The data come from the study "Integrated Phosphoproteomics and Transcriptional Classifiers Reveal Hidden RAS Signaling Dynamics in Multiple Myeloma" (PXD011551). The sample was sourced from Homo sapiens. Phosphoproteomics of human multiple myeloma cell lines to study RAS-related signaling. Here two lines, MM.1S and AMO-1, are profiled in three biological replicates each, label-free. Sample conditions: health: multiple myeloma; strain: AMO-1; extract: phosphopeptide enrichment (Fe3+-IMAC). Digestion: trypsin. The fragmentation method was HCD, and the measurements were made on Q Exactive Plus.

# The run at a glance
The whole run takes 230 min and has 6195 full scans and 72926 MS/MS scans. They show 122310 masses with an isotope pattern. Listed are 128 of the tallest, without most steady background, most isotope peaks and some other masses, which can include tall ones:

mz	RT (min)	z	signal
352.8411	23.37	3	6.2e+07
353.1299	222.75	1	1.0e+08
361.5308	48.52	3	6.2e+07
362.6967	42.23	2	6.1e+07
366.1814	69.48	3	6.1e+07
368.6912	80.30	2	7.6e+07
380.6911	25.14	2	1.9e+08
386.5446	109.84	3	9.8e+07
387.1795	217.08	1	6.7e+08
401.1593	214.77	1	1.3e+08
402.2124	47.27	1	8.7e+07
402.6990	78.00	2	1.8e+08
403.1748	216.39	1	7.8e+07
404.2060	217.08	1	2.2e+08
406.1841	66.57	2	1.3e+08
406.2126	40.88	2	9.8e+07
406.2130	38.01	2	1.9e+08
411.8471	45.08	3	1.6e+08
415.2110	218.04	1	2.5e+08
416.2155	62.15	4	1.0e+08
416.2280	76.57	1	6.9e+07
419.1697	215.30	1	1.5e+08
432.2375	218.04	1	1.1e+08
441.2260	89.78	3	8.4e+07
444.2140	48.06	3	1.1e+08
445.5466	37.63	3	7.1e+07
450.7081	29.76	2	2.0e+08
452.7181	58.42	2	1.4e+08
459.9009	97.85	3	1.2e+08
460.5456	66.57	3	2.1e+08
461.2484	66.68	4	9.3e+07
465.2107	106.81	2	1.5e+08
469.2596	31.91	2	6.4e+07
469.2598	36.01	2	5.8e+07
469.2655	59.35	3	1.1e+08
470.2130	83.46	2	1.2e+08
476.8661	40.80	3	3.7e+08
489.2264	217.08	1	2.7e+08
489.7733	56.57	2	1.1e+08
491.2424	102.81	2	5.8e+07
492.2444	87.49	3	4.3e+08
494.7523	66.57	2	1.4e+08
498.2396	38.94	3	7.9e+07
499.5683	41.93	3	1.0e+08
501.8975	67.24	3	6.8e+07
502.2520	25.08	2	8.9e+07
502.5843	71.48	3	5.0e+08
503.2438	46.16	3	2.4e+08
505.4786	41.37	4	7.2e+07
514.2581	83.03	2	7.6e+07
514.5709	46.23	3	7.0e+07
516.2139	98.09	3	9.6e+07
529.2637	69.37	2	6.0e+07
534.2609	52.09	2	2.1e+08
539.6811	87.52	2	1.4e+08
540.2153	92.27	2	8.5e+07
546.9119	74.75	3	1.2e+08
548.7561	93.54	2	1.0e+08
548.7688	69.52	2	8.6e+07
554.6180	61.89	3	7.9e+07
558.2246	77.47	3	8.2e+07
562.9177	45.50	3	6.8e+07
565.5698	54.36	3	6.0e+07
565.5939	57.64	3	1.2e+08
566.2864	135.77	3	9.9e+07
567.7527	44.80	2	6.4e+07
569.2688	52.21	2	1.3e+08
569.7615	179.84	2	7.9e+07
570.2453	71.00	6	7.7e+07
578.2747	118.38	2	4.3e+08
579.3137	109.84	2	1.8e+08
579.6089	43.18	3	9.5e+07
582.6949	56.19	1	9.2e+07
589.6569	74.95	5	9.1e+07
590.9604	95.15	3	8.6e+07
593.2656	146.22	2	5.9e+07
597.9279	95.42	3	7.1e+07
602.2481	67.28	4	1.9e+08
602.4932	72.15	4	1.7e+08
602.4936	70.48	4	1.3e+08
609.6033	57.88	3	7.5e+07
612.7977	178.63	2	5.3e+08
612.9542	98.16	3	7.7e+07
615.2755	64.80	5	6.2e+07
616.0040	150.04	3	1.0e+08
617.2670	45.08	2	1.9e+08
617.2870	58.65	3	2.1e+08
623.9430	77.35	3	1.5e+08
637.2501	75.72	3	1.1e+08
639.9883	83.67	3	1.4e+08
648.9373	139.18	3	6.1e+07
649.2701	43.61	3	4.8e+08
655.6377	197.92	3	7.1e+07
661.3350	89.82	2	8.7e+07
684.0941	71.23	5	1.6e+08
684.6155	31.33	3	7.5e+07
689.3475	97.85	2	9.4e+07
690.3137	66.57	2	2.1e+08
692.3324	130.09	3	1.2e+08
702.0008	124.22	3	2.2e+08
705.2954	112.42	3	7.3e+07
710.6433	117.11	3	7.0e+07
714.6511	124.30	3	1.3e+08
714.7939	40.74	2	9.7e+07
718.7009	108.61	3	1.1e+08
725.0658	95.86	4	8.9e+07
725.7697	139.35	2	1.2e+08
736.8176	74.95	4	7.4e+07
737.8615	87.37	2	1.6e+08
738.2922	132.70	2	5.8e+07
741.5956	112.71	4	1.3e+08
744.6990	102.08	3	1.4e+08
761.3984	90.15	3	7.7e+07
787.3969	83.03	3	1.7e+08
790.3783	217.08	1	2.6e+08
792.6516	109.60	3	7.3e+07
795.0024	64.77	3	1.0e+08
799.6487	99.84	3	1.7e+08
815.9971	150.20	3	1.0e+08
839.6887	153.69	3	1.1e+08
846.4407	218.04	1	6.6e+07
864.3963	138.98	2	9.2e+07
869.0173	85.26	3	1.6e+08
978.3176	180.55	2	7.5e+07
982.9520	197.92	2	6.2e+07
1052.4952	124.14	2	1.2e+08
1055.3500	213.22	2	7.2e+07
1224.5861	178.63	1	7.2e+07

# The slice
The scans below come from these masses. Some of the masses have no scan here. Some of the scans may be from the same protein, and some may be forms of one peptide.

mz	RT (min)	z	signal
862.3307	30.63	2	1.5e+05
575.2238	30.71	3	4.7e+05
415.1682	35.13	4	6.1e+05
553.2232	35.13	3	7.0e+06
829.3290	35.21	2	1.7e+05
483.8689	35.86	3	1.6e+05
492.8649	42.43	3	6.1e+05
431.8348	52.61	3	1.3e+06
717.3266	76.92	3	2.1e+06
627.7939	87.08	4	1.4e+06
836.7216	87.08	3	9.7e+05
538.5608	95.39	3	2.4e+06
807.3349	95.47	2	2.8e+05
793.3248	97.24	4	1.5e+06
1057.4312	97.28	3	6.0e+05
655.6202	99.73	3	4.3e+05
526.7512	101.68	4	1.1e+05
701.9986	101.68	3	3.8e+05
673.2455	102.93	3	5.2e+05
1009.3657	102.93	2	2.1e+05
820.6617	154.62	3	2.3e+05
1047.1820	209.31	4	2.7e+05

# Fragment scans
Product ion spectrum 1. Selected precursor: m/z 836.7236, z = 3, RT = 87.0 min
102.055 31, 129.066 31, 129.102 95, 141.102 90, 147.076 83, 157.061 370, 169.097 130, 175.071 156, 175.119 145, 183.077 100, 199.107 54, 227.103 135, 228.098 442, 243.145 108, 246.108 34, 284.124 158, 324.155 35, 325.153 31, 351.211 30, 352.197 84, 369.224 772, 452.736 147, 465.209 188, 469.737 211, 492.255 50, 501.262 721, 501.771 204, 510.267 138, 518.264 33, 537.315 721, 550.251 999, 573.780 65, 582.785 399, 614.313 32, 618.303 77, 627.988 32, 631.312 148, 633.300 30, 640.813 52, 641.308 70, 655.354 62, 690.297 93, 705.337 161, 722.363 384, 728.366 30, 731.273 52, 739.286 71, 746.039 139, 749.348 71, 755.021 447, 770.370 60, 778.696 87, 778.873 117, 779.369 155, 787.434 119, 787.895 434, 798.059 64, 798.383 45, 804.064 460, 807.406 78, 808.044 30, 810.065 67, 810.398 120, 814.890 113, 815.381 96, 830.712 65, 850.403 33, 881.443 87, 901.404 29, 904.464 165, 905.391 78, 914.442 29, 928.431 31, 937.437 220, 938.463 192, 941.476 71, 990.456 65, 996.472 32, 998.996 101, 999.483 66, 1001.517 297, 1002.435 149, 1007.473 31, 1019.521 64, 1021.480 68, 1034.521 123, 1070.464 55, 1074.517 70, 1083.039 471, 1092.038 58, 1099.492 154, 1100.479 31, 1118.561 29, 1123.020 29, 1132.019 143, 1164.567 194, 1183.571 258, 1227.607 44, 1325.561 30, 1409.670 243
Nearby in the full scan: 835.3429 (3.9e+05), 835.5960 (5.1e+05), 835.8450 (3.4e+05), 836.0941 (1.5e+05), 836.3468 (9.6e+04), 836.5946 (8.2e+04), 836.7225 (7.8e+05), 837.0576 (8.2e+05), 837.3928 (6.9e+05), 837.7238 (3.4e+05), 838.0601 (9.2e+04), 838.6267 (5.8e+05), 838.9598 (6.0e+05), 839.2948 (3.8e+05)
Likeliest peptide: SSAPADSERGPKPEPPGSGS(ph)PAPPR
Posterior probability: 85%
Lower-ranked matches: SSAPADSERGPKPEPPGS(ph)GSPAPPR [10%]
Same sequence; the site is what is uncertain.
Ions assigned, taking the likeliest candidate: 102.06: imm. E, 141.10: internal AP-CO, 147.08: a2, 157.06: b2-H2O, 169.10: internal AP, 175.07: b2, 175.12: y1, 199.11: internal PE-CO, 227.10: internal PE, 228.10: b3-H2O, 246.11: b3, 284.12: internal PAD, 324.16: internal PEP, 325.15: b4-H2O, 351.21: y3-H2O, 352.20: y3-NH3, 369.22: y3, 452.74: y10-H3PO4^2, 501.26: y11-H3PO4^2, 537.32: y5, 550.25: y11^2, 614.31: y13-H3PO4^2, 640.81: b13^2, 705.34: b14^2, 755.02: y22^3, 778.70: y23^3, 804.06: p-H3PO4^3, 807.41: y9-H3PO4, 830.71: p-H2O^3, 901.40: b9, 904.46: y10-H3PO4, 905.39: y9, 937.44: b20-H3PO4^2, 941.48: y19-H3PO4^2, 990.46: y19^2, 999.00: y20-H3PO4^2, 1001.52: y11-H3PO4, 1002.44: y10, 1021.48: b22-H3PO4^2, 1034.52: y21-H3PO4^2, 1070.46: b22^2, 1074.52: y21-H2O^2, 1083.04: y22-H3PO4^2, 1099.49: y11, 1118.56: y23-H3PO4^2, 1123.02: y22-H2O^2, 1132.02: y22^2, 1183.57: b12, 1227.61: y13-H3PO4, 1409.67: b14

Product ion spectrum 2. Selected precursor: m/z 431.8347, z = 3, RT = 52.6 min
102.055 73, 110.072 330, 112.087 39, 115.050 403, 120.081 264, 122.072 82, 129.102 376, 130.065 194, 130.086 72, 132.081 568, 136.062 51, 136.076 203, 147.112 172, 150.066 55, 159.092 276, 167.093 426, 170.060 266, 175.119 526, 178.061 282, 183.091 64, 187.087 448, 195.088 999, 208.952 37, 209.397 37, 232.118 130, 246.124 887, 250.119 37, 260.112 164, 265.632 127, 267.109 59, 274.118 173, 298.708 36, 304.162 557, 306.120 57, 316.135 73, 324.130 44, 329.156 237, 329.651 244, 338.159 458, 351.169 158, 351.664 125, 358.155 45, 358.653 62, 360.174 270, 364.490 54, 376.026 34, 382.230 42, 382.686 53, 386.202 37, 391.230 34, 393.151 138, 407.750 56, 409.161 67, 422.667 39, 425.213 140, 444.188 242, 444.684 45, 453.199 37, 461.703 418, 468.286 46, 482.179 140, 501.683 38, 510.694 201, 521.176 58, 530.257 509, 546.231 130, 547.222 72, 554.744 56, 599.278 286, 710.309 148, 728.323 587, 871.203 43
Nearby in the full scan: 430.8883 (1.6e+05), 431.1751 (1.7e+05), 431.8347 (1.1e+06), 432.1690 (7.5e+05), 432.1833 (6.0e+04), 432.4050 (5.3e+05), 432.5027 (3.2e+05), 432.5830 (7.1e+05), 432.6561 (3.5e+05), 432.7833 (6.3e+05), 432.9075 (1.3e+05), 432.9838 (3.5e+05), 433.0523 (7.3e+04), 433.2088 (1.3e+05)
Likeliest peptide: SWGHES(ph)PEER
Posterior probability: 99%
Lower-ranked matches: none
Ions assigned: 102.06: imm. E, 110.07: imm. H, 112.09: imm. R-NH3, 159.09: imm. W, 175.12: y1, 246.12: a2, 265.63: y4^2, 274.12: b2, 304.16: y2, 306.12: internal GHE-H2O, 324.13: internal GHE, 461.70: y8-H3PO4^2, 482.18: y7^2, 501.68: y8-H2O^2, 510.69: y8^2, 530.26: y4, 554.74: y9-H3PO4^2, 599.28: y5-H3PO4, 728.32: y6-H3PO4

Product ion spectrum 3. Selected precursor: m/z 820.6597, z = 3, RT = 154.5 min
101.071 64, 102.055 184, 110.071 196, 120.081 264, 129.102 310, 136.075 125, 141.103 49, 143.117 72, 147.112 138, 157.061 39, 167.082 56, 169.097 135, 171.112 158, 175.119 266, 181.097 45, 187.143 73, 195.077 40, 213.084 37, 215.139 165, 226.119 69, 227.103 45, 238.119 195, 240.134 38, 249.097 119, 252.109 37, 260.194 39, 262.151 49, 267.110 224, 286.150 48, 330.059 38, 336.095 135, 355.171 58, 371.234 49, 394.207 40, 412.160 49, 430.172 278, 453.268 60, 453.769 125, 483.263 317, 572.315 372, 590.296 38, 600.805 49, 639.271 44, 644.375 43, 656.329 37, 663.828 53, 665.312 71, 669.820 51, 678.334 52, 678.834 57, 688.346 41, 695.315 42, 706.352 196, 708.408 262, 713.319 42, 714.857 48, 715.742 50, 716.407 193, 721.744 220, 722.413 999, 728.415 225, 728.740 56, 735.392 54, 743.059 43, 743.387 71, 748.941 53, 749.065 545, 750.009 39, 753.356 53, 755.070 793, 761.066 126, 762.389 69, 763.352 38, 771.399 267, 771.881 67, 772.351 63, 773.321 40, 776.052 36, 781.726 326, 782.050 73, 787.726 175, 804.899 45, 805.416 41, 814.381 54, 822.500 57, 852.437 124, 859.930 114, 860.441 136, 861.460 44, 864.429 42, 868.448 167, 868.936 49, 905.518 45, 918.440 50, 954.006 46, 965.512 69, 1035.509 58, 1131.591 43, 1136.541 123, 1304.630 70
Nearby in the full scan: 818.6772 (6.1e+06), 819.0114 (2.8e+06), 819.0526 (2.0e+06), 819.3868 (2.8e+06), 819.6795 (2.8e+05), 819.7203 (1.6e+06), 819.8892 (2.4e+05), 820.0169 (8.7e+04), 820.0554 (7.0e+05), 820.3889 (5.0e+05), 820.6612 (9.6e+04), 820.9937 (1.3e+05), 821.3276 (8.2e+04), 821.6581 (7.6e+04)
Likeliest peptide: EHYPVSS(ph)PSS(ph)PS(ph)PPAQPGGVSR
Posterior probability: 40%
Lower-ranked matches: EHYPVSS(ph)PS(ph)S(ph)PSPPAQPGGVSR [15%]; EHYPVSS(ph)PS(ph)SPS(ph)PPAQPGGVSR [10%]; EHYPVSSPS(ph)S(ph)PS(ph)PPAQPGGVSR [10%]
Same sequence; the site is what is uncertain.
Ions assigned, taking the likeliest candidate: 101.07: imm. Q, 102.06: a1, 110.07: imm. H, 136.08: imm. Y, 175.12: y1, 249.10: b2-H2O, 262.15: y2, 267.11: b2, 394.21: internal PPAQ, 412.16: b3-H2O, 430.17: b3, 483.26: y10^2, 572.32: y6, 695.32: b6-H2O, 713.32: b6, 771.40: y8, 868.45: y9, 965.51: y10, 1131.59: y12-H3PO4

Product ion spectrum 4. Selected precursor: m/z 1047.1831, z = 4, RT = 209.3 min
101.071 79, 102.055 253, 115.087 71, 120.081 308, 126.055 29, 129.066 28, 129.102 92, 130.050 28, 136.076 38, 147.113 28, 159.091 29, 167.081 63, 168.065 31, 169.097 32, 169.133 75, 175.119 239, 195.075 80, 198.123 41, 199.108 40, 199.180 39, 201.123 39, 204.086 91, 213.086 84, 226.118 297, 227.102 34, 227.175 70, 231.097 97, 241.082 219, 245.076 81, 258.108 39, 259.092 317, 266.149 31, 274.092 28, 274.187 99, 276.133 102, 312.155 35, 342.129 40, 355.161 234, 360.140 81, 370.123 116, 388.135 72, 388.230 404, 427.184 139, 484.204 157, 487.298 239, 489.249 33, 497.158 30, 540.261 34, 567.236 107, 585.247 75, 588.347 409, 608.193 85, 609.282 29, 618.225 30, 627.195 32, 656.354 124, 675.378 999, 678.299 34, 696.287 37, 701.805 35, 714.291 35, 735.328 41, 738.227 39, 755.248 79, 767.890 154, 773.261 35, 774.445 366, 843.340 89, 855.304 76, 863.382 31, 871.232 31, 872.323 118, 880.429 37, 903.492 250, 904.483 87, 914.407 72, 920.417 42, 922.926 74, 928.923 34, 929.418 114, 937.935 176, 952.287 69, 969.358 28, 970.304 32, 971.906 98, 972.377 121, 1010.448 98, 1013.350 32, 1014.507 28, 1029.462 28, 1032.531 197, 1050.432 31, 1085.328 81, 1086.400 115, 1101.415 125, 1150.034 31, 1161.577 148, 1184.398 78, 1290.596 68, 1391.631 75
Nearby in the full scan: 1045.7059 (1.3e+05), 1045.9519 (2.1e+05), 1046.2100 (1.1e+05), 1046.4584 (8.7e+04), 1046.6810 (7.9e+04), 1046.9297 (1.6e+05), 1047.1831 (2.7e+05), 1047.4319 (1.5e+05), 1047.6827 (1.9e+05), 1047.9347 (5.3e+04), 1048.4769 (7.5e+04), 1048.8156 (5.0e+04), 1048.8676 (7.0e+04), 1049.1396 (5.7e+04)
Likeliest peptide: ENDS(ph)SEEVDVFQGSS(ph)PVDDIPQEETEEEEVSTVNVR picked at isotope +2
Posterior probability: 40%
Lower-ranked matches: ENDSS(ph)EEVDVFQGSS(ph)PVDDIPQEETEEEEVSTVNVR picked at isotope +2 [30%]; ENDS(ph)SEEVDVFQGS(ph)SPVDDIPQEETEEEEVSTVNVR picked at isotope +2 [10%]; ENDSS(ph)EEVDVFQGS(ph)SPVDDIPQEETEEEEVSTVNVR picked at isotope +2 [5%]
Same sequence; the site is what is uncertain.
Ions assigned, taking the likeliest candidate: 101.07: imm. Q, 102.06: a1, 120.08: imm. F, 175.12: y1, 198.12: internal PQ-CO, 201.12: internal TV, 213.09: internal ET-H2O, 226.12: internal PQ, 231.10: internal ET, 241.08: internal EE-H2O, 258.11: internal QE, 259.09: internal EE, 274.19: y2, 276.13: internal FQ, 312.16: internal PVD, 342.13: internal EET-H2O, 355.16: internal PQE, 360.14: internal EET, 370.12: internal EEE-H2O, 388.14: internal EEE, 388.23: y3, 427.18: internal PVDD, 484.20: internal PQEE, 487.30: y4, 585.25: internal PQEET, 588.35: y5, 675.38: y6, 714.29: internal PQEETE, 773.26: b7-H3PO4, 774.45: y7, 871.23: b7, 872.32: b8-H3PO4, 903.49: y8, 928.92: y16-H2O^2, 929.42: y16-NH3^2, 937.94: y16^2, 952.29: b8-H2O, 970.30: b8, 1032.53: y9, 1085.33: b9, 1150.03: y20-H2O^2, 1161.58: y10, 1184.40: b10

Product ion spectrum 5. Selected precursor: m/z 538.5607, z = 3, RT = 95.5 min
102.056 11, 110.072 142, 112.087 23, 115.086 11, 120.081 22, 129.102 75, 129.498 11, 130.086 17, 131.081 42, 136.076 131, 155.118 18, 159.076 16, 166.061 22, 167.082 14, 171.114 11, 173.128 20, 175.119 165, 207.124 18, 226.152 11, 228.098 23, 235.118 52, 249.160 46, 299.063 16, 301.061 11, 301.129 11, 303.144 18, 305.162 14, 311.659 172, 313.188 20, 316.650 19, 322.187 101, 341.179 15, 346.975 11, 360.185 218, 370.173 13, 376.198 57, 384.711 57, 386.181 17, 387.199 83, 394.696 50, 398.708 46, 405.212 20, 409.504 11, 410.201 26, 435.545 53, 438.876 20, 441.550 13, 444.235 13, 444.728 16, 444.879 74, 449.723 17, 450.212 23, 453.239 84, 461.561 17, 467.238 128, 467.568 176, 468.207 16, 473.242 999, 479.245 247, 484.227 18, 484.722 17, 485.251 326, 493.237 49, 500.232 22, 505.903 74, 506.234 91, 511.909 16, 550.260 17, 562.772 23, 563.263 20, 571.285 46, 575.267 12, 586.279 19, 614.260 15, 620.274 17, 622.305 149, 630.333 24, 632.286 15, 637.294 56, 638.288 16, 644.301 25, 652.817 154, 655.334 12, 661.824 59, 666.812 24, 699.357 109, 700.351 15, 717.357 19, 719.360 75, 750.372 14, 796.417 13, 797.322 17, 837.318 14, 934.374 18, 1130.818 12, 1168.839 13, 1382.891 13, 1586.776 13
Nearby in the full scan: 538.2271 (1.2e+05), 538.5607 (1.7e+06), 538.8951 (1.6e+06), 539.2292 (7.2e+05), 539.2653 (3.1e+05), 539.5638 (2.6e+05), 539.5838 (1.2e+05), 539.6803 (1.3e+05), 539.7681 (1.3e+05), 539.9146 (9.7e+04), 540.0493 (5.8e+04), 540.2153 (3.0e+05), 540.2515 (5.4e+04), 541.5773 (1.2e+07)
Likeliest peptide: IYRS(ph)QS(ph)PHYFR
Posterior probability: 98%
Lower-ranked matches: none
Ions assigned: 110.07: imm. H, 112.09: imm. R-NH3, 120.08: imm. F, 136.08: imm. Y, 175.12: y1, 249.16: a2, 303.14: y4-NH3^2, 305.16: y2-NH3, 311.66: y4^2, 322.19: y2, 360.19: y5^2, 394.70: y6-H3PO4^2, 467.24: y3-H2O, 485.25: y3, 505.90: p-H3PO4^3, 506.23: p-H3PO4^3 isotope, 620.27: y9-H3PO4^2, 622.31: y4, 630.33: b5-H3PO4, 719.36: y5

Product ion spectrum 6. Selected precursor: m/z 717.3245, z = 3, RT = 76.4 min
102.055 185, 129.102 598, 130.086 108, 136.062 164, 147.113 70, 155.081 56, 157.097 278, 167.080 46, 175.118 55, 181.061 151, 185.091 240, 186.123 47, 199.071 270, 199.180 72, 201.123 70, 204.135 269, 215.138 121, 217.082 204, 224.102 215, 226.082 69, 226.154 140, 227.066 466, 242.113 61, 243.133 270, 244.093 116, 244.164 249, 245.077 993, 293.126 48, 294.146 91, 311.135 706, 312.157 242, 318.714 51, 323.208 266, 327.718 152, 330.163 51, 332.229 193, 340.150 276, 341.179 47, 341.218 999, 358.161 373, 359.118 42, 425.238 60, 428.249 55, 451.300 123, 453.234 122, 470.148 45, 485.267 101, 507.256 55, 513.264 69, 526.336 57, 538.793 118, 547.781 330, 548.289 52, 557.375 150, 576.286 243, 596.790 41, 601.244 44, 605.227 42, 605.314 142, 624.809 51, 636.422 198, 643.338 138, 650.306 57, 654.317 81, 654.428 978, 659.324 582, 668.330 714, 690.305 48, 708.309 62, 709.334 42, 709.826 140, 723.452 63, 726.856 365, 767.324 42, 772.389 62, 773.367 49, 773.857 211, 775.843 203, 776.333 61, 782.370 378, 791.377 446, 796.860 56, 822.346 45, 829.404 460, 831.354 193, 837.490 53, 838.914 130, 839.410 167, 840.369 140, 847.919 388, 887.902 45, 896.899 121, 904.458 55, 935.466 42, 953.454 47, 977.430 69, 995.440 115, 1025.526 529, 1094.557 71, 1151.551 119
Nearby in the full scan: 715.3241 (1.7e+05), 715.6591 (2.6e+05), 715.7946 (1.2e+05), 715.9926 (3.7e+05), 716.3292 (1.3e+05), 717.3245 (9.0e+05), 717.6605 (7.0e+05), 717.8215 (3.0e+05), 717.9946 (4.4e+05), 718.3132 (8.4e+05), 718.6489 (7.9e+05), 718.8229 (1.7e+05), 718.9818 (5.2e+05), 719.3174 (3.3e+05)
Likeliest peptide: EDILENEDEQNS(ph)PPKKGK
Posterior probability: 99%
Lower-ranked matches: none
Ions assigned: 102.06: a1, 129.10: y1-H2O, 130.09: y1-NH3, 147.11: y1, 186.12: y2-H2O, 204.14: y2, 217.08: a2, 227.07: b2-H2O, 245.08: b2, 323.21: internal PPK, 327.72: y6^2, 330.16: a3, 332.23: y3, 340.15: b3-H2O, 358.16: b3, 359.12: internal NED, 451.30: internal PPKK, 453.23: b4-H2O, 557.38: y5, 596.79: y10^2, 605.31: y11-H3PO4^2, 654.43: y6, 709.83: y12-H2O^2, 723.45: y7-H3PO4, 726.86: y13-H3PO4^2, 767.32: y13-NH3^2, 775.84: y13^2, 791.38: y14-H3PO4^2, 831.35: y14-H2O^2, 837.49: y8-H3PO4, 840.37: y14^2, 847.92: y15-H3PO4^2, 887.90: y15-H2O^2, 896.90: y15^2, 904.46: y16-H3PO4^2, 935.47: y8, 953.45: y16^2

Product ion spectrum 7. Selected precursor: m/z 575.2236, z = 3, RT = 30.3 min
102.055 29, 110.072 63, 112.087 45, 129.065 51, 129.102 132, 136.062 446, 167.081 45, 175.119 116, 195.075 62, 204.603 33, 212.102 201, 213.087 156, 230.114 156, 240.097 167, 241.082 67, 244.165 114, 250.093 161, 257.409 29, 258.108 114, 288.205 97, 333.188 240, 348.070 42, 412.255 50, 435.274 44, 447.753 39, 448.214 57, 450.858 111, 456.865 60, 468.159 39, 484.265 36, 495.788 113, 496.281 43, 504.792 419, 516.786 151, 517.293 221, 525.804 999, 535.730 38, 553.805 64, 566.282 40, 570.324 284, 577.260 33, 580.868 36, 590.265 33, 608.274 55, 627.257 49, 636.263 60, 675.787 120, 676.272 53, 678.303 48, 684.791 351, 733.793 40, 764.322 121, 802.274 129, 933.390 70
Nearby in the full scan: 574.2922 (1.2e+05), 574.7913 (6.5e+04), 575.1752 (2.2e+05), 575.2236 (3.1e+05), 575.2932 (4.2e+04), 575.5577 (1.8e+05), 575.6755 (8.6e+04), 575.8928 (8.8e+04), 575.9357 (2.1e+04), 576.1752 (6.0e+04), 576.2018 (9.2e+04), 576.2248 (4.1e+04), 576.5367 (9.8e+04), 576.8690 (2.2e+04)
Likeliest peptide: QEPGGSHGS(ph)ETEDTGR
Posterior probability: 95%
Lower-ranked matches: none
Ions assigned: 102.06: imm. E, 110.07: imm. H, 112.09: imm. R-NH3, 175.12: y1, 212.10: internal PGG, 230.11: a2, 240.10: b2-H2O, 241.08: b2-NH3, 258.11: b2, 333.19: y3, 448.21: y4, 535.73: y10-H3PO4^2, 577.26: y5, 636.26: y13-H3PO4^2, 676.27: b7-NH3, 678.30: y6, 684.79: y14-H3PO4^2, 933.39: y9-H3PO4

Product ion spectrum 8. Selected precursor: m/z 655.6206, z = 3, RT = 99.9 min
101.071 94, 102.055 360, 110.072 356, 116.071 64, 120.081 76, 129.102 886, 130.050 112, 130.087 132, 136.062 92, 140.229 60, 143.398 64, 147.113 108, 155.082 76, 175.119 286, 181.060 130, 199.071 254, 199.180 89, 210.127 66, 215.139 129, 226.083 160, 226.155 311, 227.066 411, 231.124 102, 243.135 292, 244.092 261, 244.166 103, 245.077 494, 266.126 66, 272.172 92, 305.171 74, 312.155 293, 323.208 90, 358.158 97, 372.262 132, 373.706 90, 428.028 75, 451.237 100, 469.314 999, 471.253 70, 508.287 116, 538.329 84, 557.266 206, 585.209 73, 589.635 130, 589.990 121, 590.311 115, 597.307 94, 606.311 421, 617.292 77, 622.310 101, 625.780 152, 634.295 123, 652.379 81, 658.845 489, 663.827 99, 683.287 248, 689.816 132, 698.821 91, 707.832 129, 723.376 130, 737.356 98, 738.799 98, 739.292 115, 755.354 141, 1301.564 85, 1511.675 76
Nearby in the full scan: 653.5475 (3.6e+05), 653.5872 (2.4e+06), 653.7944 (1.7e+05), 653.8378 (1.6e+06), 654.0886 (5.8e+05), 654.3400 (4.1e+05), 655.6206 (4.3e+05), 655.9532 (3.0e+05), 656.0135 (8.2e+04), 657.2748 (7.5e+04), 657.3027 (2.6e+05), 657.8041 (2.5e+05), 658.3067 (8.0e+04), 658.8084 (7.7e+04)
Against scan 6, this peptide measures about 185.11 Da lighter. Shared peaks include scan 6's b2, b3 and y1. Shifted by that mass, divided by the ion's charge: that scan's y5 to 372.26 (y3 here), y6 to 469.31 (y4 here), y13^2 to 683.29 (y11^2 here).
Likeliest peptide: EDILENEDEQNS(ph)PPKK
Posterior probability: 98%
Lower-ranked matches: none
Ions assigned: 101.07: imm. Q, 102.06: a1, 129.10: y1-H2O, 130.09: y1-NH3, 147.11: y1, 227.07: b2-H2O, 245.08: b2, 323.21: internal PPK, 358.16: b3, 372.26: y3, 469.31: y4, 471.25: b4, 538.33: y5-H3PO4, 634.30: y11-H3PO4^2, 652.38: y6-H3PO4, 683.29: y11^2, 698.82: y12-H3PO4^2, 738.80: y12-H2O^2, 739.29: y12-NH3^2, 755.35: y13-H3PO4^2

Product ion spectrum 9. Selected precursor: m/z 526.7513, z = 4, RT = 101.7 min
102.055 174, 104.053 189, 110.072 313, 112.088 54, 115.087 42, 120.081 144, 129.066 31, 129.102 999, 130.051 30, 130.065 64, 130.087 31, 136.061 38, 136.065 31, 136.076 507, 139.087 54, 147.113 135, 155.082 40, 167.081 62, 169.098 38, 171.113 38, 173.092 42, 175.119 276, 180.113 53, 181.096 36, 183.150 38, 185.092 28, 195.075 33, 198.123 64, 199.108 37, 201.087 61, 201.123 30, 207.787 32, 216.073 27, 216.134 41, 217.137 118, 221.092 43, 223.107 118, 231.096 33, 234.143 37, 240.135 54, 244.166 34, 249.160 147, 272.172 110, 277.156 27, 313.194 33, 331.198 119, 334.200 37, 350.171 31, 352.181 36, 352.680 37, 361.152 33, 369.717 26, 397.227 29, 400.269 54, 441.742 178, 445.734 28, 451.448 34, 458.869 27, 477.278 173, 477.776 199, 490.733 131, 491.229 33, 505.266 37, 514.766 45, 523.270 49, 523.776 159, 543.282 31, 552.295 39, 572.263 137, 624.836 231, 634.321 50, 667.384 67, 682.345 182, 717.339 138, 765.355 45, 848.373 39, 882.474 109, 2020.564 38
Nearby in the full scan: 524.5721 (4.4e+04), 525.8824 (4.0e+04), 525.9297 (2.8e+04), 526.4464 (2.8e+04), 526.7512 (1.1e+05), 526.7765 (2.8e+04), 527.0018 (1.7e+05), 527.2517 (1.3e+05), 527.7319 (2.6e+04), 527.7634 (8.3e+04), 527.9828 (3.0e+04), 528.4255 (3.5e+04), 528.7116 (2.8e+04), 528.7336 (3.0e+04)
Likeliest peptide: KQTETEMLYGSAPRT(ph)PSK
Posterior probability: 98%
Lower-ranked matches: none
Ions assigned: 102.06: imm. E, 104.05: imm. M, 112.09: imm. R-NH3, 129.10: y1-H2O, 130.09: y1-NH3, 136.08: imm. Y, 147.11: y1, 216.13: y2-H2O, 234.14: y2, 240.14: b2-NH3, 331.20: y3, 334.20: y6-H3PO4^2, 350.17: b6-H2O^2, 369.72: y7-H3PO4^2, 441.74: y9-H3PO4^2, 490.73: y9^2, 523.27: y10-H3PO4^2, 572.26: y10^2, 667.38: y6-H3PO4, 717.34: b6, 765.36: y6, 848.37: b7, 882.47: y9-H3PO4

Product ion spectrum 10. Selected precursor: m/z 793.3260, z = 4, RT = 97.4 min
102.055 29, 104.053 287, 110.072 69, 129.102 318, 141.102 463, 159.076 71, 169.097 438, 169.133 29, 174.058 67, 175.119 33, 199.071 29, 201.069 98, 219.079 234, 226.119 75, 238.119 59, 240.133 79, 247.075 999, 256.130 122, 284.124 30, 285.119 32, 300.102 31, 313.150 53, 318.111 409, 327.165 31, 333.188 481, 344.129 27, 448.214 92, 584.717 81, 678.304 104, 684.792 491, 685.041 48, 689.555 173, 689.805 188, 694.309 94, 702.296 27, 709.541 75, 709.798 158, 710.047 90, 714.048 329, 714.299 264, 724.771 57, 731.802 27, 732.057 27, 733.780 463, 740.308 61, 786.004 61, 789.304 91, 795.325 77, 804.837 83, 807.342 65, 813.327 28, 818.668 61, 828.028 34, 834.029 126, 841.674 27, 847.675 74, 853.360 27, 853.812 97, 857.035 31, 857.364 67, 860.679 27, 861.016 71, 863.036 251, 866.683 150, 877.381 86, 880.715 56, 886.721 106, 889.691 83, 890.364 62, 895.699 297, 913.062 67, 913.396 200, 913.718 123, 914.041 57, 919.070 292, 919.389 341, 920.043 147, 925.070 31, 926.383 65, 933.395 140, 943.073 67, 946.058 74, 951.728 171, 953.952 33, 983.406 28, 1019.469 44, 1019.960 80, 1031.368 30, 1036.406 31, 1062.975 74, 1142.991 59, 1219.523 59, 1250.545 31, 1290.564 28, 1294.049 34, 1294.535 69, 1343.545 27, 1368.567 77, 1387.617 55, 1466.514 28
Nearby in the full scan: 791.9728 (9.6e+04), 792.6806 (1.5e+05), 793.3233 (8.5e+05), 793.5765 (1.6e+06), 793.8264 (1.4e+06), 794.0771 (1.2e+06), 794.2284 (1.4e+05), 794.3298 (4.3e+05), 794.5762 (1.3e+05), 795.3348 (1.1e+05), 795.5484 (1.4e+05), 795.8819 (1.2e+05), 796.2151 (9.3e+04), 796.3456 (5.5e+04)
Compared with scan 7, the neutral mass is about 1446.63 Da heavier. The peaks in common include scan 7's y1, y3, y4 and y6.
Likeliest peptide: MDAPASGSAC(cam)SGLNKQEPGGSHGS(ph)ETEDTGR
Posterior probability: 99%
Lower-ranked matches: none
Ions assigned: 102.06: imm. E, 104.05: imm. M, 110.07: imm. H, 141.10: internal AP-CO, 159.08: internal AS, 169.10: internal AP, 175.12: y1, 219.08: a2, 238.12: internal PAS-H2O, 240.13: internal APA, 247.08: b2, 256.13: internal PAS, 284.12: internal DAP, 300.10: b3-H2O, 313.15: internal PASG, 318.11: b3, 327.17: internal APAS, 333.19: y3, 448.21: y4, 584.72: y10^2, 678.30: y6, 684.79: y14-H3PO4^2, 714.05: y28^4, 714.30: y28^4 isotope, 724.77: y14-H2O^2, 731.80: y29^4, 732.06: y29^4 isotope, 733.78: y14^2, 807.34: y7, 818.67: y23^3, 847.68: y24^3, 853.81: y16-NH3^2, 866.68: y25^3, 895.70: y26^3, 926.38: y17^2, 933.40: y9-H3PO4, 951.73: y28^3, 983.41: y18^2, 1019.47: y20-H3PO4^2, 1031.37: y9, 1062.98: y21-H3PO4^2, 1142.99: y22-H3PO4^2, 1250.55: y25-H3PO4^2, 1294.05: y26-H3PO4^2, 1368.57: y14-H3PO4

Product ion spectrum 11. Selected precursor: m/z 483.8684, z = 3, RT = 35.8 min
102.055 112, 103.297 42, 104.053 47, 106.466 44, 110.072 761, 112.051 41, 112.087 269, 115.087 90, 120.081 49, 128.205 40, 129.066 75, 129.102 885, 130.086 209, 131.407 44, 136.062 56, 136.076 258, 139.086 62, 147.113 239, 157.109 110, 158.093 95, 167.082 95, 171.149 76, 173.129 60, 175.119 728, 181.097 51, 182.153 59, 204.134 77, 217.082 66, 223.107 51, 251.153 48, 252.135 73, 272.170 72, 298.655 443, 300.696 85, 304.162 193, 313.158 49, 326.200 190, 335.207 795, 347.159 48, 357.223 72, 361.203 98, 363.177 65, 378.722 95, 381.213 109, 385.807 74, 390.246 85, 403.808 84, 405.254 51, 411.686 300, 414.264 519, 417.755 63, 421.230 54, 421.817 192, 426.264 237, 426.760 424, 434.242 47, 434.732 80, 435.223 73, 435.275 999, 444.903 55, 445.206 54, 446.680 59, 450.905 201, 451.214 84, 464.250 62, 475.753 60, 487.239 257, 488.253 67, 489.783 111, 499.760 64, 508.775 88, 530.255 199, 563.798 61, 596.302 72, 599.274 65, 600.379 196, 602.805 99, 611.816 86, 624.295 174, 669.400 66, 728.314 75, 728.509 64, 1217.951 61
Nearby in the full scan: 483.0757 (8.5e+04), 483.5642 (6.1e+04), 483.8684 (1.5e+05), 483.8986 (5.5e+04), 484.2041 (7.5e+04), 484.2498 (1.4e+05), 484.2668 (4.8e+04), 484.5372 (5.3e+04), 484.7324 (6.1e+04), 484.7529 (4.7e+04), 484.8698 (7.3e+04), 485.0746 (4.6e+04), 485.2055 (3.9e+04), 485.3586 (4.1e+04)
Against scan 2, the neutral mass is about 156.10 Da heavier. The peaks in common include scan 2's y1, y2 and y4.
Likeliest peptide: RSWGHES(ph)PEER
Posterior probability: 99%
Lower-ranked matches: none
Ions assigned: 102.06: imm. E, 110.07: imm. H, 112.09: imm. R-NH3, 157.11: y1-H2O, 158.09: y1-NH3, 175.12: y1, 304.16: y2, 411.69: b7-H3PO4^2, 451.21: p-H3PO4^3, 487.24: b4, 530.26: y4, 596.30: a5, 599.27: y5-H3PO4, 624.30: b5, 728.31: y6-H3PO4

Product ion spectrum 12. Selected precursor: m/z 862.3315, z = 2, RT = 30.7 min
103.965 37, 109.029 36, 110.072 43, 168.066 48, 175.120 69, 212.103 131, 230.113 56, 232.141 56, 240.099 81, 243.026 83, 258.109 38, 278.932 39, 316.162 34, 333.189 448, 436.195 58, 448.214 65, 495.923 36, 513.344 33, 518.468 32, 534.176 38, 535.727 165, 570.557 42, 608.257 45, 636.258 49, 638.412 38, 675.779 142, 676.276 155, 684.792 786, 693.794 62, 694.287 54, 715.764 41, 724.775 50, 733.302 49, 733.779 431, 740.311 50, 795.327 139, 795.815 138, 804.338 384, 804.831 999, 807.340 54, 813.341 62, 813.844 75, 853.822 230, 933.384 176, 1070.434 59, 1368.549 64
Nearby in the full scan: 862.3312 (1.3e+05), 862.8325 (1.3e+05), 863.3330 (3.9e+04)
The same neutral mass as scan 7, in a different charge state and at about the same time. Shared peaks include scan 7's b2, y1, y3 and y4.
Likeliest peptide: QEPGGSHGS(ph)ETEDTGR
Posterior probability: 90%
Lower-ranked matches: QEPGGSHGSET(ph)EDTGR [5%]
Same sequence; the site is what is uncertain.
Ions assigned, taking the likeliest candidate: 110.07: imm. H, 175.12: y1, 212.10: internal PGG, 230.11: a2, 232.14: y2, 240.10: b2-H2O, 258.11: b2, 316.16: y3-NH3, 333.19: y3, 436.20: internal PGGSH, 448.21: y4, 535.73: y10-H3PO4^2, 636.26: y13-H3PO4^2, 676.28: b7-NH3, 684.79: y14-H3PO4^2, 724.78: y14-H2O^2, 733.30: b8-NH3, 733.78: y14^2, 807.34: y7, 813.34: p-H3PO4^2, 813.84: p-H3PO4^2 isotope, 853.82: p-NH3^2, 933.38: y9-H3PO4, 1070.43: y10-H3PO4

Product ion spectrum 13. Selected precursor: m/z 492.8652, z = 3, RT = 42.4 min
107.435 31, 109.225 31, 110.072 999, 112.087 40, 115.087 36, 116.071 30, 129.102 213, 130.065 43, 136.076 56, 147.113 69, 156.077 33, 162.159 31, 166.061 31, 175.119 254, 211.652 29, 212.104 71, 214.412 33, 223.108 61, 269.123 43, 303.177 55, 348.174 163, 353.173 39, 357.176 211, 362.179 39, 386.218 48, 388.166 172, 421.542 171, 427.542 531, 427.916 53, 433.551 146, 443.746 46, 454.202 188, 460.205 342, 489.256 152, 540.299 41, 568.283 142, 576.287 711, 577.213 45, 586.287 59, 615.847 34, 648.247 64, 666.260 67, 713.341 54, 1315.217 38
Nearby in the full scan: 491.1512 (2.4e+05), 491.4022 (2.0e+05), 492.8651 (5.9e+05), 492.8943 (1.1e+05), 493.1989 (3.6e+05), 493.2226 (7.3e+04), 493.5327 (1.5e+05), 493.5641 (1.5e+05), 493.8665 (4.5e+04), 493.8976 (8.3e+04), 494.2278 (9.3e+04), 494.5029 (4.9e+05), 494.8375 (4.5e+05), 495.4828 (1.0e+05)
Likeliest peptide: S(ph)RS(ph)TTAHSWQR
Posterior probability: 35%
Lower-ranked matches: S(ph)RST(ph)TAHSWQR [25%]; S(ph)RSTT(ph)AHSWQR [20%]; SRS(ph)TT(ph)AHSWQR [5%]
Same sequence; the site is what is uncertain.
Ions assigned, taking the likeliest candidate: 110.07: imm. H, 112.09: imm. R-NH3, 175.12: y1, 303.18: y2, 348.17: y5-H2O^2, 357.18: y5^2, 460.21: p-H3PO4^3, 489.26: y3, 576.29: y4, 666.26: b6-H3PO4, 713.34: y5

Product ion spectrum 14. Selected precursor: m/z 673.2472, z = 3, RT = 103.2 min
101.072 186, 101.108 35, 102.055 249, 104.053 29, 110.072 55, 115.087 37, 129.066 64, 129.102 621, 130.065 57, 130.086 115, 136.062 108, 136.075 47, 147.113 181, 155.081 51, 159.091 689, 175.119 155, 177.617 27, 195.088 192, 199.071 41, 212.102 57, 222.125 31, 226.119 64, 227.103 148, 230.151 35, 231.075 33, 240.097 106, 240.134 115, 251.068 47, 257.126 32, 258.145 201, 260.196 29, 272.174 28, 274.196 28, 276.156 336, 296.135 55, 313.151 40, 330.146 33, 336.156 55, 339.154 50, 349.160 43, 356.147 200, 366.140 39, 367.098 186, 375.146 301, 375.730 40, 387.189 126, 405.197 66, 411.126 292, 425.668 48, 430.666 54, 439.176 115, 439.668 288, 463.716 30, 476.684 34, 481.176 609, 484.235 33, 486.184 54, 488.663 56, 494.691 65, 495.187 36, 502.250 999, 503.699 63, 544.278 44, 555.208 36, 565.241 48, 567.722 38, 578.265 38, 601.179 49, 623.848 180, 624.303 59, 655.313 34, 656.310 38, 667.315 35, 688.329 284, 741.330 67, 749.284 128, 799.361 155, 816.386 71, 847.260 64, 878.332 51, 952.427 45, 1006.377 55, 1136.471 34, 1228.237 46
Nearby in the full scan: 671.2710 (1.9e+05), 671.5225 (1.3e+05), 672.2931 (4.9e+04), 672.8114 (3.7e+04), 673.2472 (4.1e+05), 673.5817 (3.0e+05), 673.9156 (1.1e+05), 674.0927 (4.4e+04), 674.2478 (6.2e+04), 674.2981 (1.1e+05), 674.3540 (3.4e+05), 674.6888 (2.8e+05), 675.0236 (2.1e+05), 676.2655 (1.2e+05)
Likeliest peptide: GHTAS(ph)ES(ph)DEQQWPEEK
Posterior probability: 90%
Lower-ranked matches: GHT(ph)ASES(ph)DEQQWPEEK [5%]
Same sequence; the site is what is uncertain.
Ions assigned, taking the likeliest candidate: 101.07: imm. Q, 101.11: imm. K, 102.06: imm. E, 110.07: imm. H, 129.10: y1-H2O, 130.09: y1-NH3, 147.11: y1, 159.09: imm. W, 195.09: b2, 258.15: y2-H2O, 276.16: y2, 296.14: b3, 336.16: y5-NH3^2, 349.16: b4-H2O, 356.15: internal PEE, 387.19: y3-H2O, 405.20: y3, 484.24: y4-H2O, 502.25: y4, 565.24: b6-H3PO4, 688.33: y5, 799.36: y6-NH3, 816.39: y6, 847.26: b8-H3PO4

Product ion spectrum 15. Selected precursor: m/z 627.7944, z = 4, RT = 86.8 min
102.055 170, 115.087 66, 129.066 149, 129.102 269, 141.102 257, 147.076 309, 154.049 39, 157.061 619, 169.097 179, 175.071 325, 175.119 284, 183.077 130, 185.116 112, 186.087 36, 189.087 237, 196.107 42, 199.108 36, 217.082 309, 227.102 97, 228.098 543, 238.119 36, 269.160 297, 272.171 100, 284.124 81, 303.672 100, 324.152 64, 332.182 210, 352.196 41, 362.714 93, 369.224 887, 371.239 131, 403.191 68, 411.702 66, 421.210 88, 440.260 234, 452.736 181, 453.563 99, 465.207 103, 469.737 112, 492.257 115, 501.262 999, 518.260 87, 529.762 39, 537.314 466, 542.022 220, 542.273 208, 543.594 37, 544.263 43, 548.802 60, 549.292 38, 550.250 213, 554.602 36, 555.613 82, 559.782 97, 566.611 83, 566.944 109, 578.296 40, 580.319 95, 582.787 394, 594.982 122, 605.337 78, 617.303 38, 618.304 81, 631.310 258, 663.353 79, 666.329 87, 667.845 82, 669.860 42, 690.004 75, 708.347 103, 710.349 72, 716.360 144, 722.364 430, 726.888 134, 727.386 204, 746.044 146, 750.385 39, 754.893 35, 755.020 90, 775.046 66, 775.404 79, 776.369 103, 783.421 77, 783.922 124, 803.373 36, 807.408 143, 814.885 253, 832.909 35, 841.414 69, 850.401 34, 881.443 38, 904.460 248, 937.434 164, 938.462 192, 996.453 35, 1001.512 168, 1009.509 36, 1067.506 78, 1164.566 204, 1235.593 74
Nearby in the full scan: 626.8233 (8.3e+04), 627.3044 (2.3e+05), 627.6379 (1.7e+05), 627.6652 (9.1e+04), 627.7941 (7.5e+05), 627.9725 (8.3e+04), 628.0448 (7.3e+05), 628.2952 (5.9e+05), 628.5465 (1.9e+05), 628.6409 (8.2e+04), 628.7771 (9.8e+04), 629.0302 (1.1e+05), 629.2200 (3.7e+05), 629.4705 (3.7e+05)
The same neutral mass as scan 1, in a different charge state and at about the same time. Recurring here: scan 1's b2, y1, y3, y5, y11^2 and y22^3.
Likeliest peptide: SSAPADSERGPKPEPPGSGS(ph)PAPPR
Posterior probability: 98%
Lower-ranked matches: none
Ions assigned: 102.06: imm. E, 141.10: internal AP-CO, 147.08: a2, 157.06: b2-H2O, 169.10: internal AP, 175.07: b2, 175.12: y1, 185.12: y3^2, 189.09: internal SE-CO, 199.11: internal PE-CO, 217.08: internal SE, 227.10: internal PE, 228.10: b3-H2O, 269.16: y5^2, 272.17: y2, 284.12: internal PAD, 303.67: y6-H3PO4^2, 324.15: internal PEP, 332.18: y7-H3PO4^2, 352.20: y3-NH3, 369.22: y3, 421.21: internal PEPP, 440.26: y4, 452.74: y10-H3PO4^2, 501.26: y11-H3PO4^2, 537.31: y5, 550.25: y11^2, 663.35: y7-H3PO4, 726.89: y15-H3PO4^2, 727.39: y15-H3PO4^2 isotope, 750.39: y8-H3PO4, 755.02: y22^3, 807.41: y9-H3PO4, 904.46: y10-H3PO4, 937.43: b20-H3PO4^2, 1001.51: y11-H3PO4

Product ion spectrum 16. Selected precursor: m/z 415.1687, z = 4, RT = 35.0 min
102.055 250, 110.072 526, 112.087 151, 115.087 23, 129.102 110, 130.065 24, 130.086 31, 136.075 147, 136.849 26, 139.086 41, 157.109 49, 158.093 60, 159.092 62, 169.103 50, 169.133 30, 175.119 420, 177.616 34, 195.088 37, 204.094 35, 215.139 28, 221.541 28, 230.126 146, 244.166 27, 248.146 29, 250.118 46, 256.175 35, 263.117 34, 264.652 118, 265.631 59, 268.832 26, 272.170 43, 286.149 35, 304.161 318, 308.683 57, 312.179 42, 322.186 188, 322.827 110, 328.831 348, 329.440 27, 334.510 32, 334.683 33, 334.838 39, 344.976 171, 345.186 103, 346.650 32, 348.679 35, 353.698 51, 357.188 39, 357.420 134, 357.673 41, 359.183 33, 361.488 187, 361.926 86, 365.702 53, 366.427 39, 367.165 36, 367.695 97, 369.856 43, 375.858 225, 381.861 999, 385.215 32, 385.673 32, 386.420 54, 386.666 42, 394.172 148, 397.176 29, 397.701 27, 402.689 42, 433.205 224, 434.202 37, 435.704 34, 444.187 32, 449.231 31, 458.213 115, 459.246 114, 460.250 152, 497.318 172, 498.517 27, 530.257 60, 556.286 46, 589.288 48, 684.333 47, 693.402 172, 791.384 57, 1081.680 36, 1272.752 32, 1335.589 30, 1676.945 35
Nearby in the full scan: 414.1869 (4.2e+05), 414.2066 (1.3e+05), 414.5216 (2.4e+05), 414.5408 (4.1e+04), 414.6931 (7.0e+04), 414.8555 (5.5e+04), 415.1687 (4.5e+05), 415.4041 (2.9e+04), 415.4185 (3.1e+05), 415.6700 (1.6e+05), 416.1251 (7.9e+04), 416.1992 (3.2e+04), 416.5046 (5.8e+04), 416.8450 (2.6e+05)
Compared with scan 11, this peptide measures about 208.06 Da heavier. The peaks in common include scan 11's y1, y2 and y4.
Likeliest peptide: KRS(ph)WGHES(ph)PEER
Posterior probability: 99%
Lower-ranked matches: none
Ions assigned: 102.06: imm. E, 110.07: imm. H, 112.09: imm. R-NH3, 157.11: y1-H2O, 158.09: y1-NH3, 159.09: imm. W, 175.12: y1, 177.62: b3-H3PO4^2, 265.63: y4^2, 286.15: y2-H2O, 304.16: y2, 367.70: b6-H3PO4^2, 433.21: y3, 530.26: y4

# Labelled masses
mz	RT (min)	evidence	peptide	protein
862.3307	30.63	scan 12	QEPGGSHGS(ph)ETEDTGR (site uncertain)	GPATCH8
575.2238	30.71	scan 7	QEPGGSHGS(ph)ETEDTGR	GPATCH8
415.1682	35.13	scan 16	KRS(ph)WGHES(ph)PEER	GPATCH8
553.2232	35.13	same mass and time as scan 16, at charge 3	KRS(ph)WGHES(ph)PEER	GPATCH8
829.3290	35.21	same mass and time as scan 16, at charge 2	KRS(ph)WGHES(ph)PEER	GPATCH8
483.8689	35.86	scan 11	RSWGHES(ph)PEER	GPATCH8
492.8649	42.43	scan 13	S(ph)RS(ph)TTAHSWQR (site uncertain)	GPATCH8
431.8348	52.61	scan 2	SWGHES(ph)PEER	GPATCH8
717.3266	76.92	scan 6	EDILENEDEQNS(ph)PPKKGK	PDS5B
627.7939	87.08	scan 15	SSAPADSERGPKPEPPGSGS(ph)PAPPR	GPATCH8
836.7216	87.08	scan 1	SSAPADSERGPKPEPPGSGS(ph)PAPPR (site uncertain)	GPATCH8
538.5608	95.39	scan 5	IYRS(ph)QS(ph)PHYFR	GPATCH8
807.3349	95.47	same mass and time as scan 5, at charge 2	IYRS(ph)QS(ph)PHYFR	GPATCH8
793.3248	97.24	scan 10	MDAPASGSAC(cam)SGLNKQEPGGSHGS(ph)ETEDTGR	GPATCH8
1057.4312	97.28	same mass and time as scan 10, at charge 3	MDAPASGSAC(cam)SGLNKQEPGGSHGS(ph)ETEDTGR	GPATCH8
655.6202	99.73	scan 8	EDILENEDEQNS(ph)PPKK	PDS5B
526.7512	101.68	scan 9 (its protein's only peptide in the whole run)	KQTETEMLYGSAPRT(ph)PSK	PRC1 (rests on one peptide)
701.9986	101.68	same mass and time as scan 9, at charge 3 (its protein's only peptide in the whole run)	KQTETEMLYGSAPRT(ph)PSK	PRC1 (rests on one peptide)
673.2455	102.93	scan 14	GHTAS(ph)ES(ph)DEQQWPEEK (site uncertain)	PDS5B
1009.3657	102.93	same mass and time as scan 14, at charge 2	GHTAS(ph)ES(ph)DEQQWPEEK (site uncertain)	PDS5B
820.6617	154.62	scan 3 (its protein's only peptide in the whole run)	EHYPVSS(ph)PSS(ph)PS(ph)PPAQPGGVSR (only a guess)	ANKRD17, if the peptide is right (rests on one peptide)
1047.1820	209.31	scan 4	ENDS(ph)SEEVDVFQGSS(ph)PVDDIPQEETEEEEVSTVNVR picked at isotope +2 (site uncertain)	PDS5B

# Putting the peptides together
- Scans 1, 2, 5, 7, 10, 11, 12, 13, 15 and 16: 8 peptides of G patch domain-containing protein 8 (GPATCH8, Q9UKJ3). These scans cover residues 630-660, 721-745, 974-984, 1007-1018 and 1030-1040 of its 1502 residues.
- Scans 4, 6, 8 and 14: 4 peptides of Sister chromatid cohesion protein PDS5 homolog B (PDS5B, Q9NTI5). These scans cover residues 1253-1268, 1272-1289 and 1403-1438 of its 1447 residues.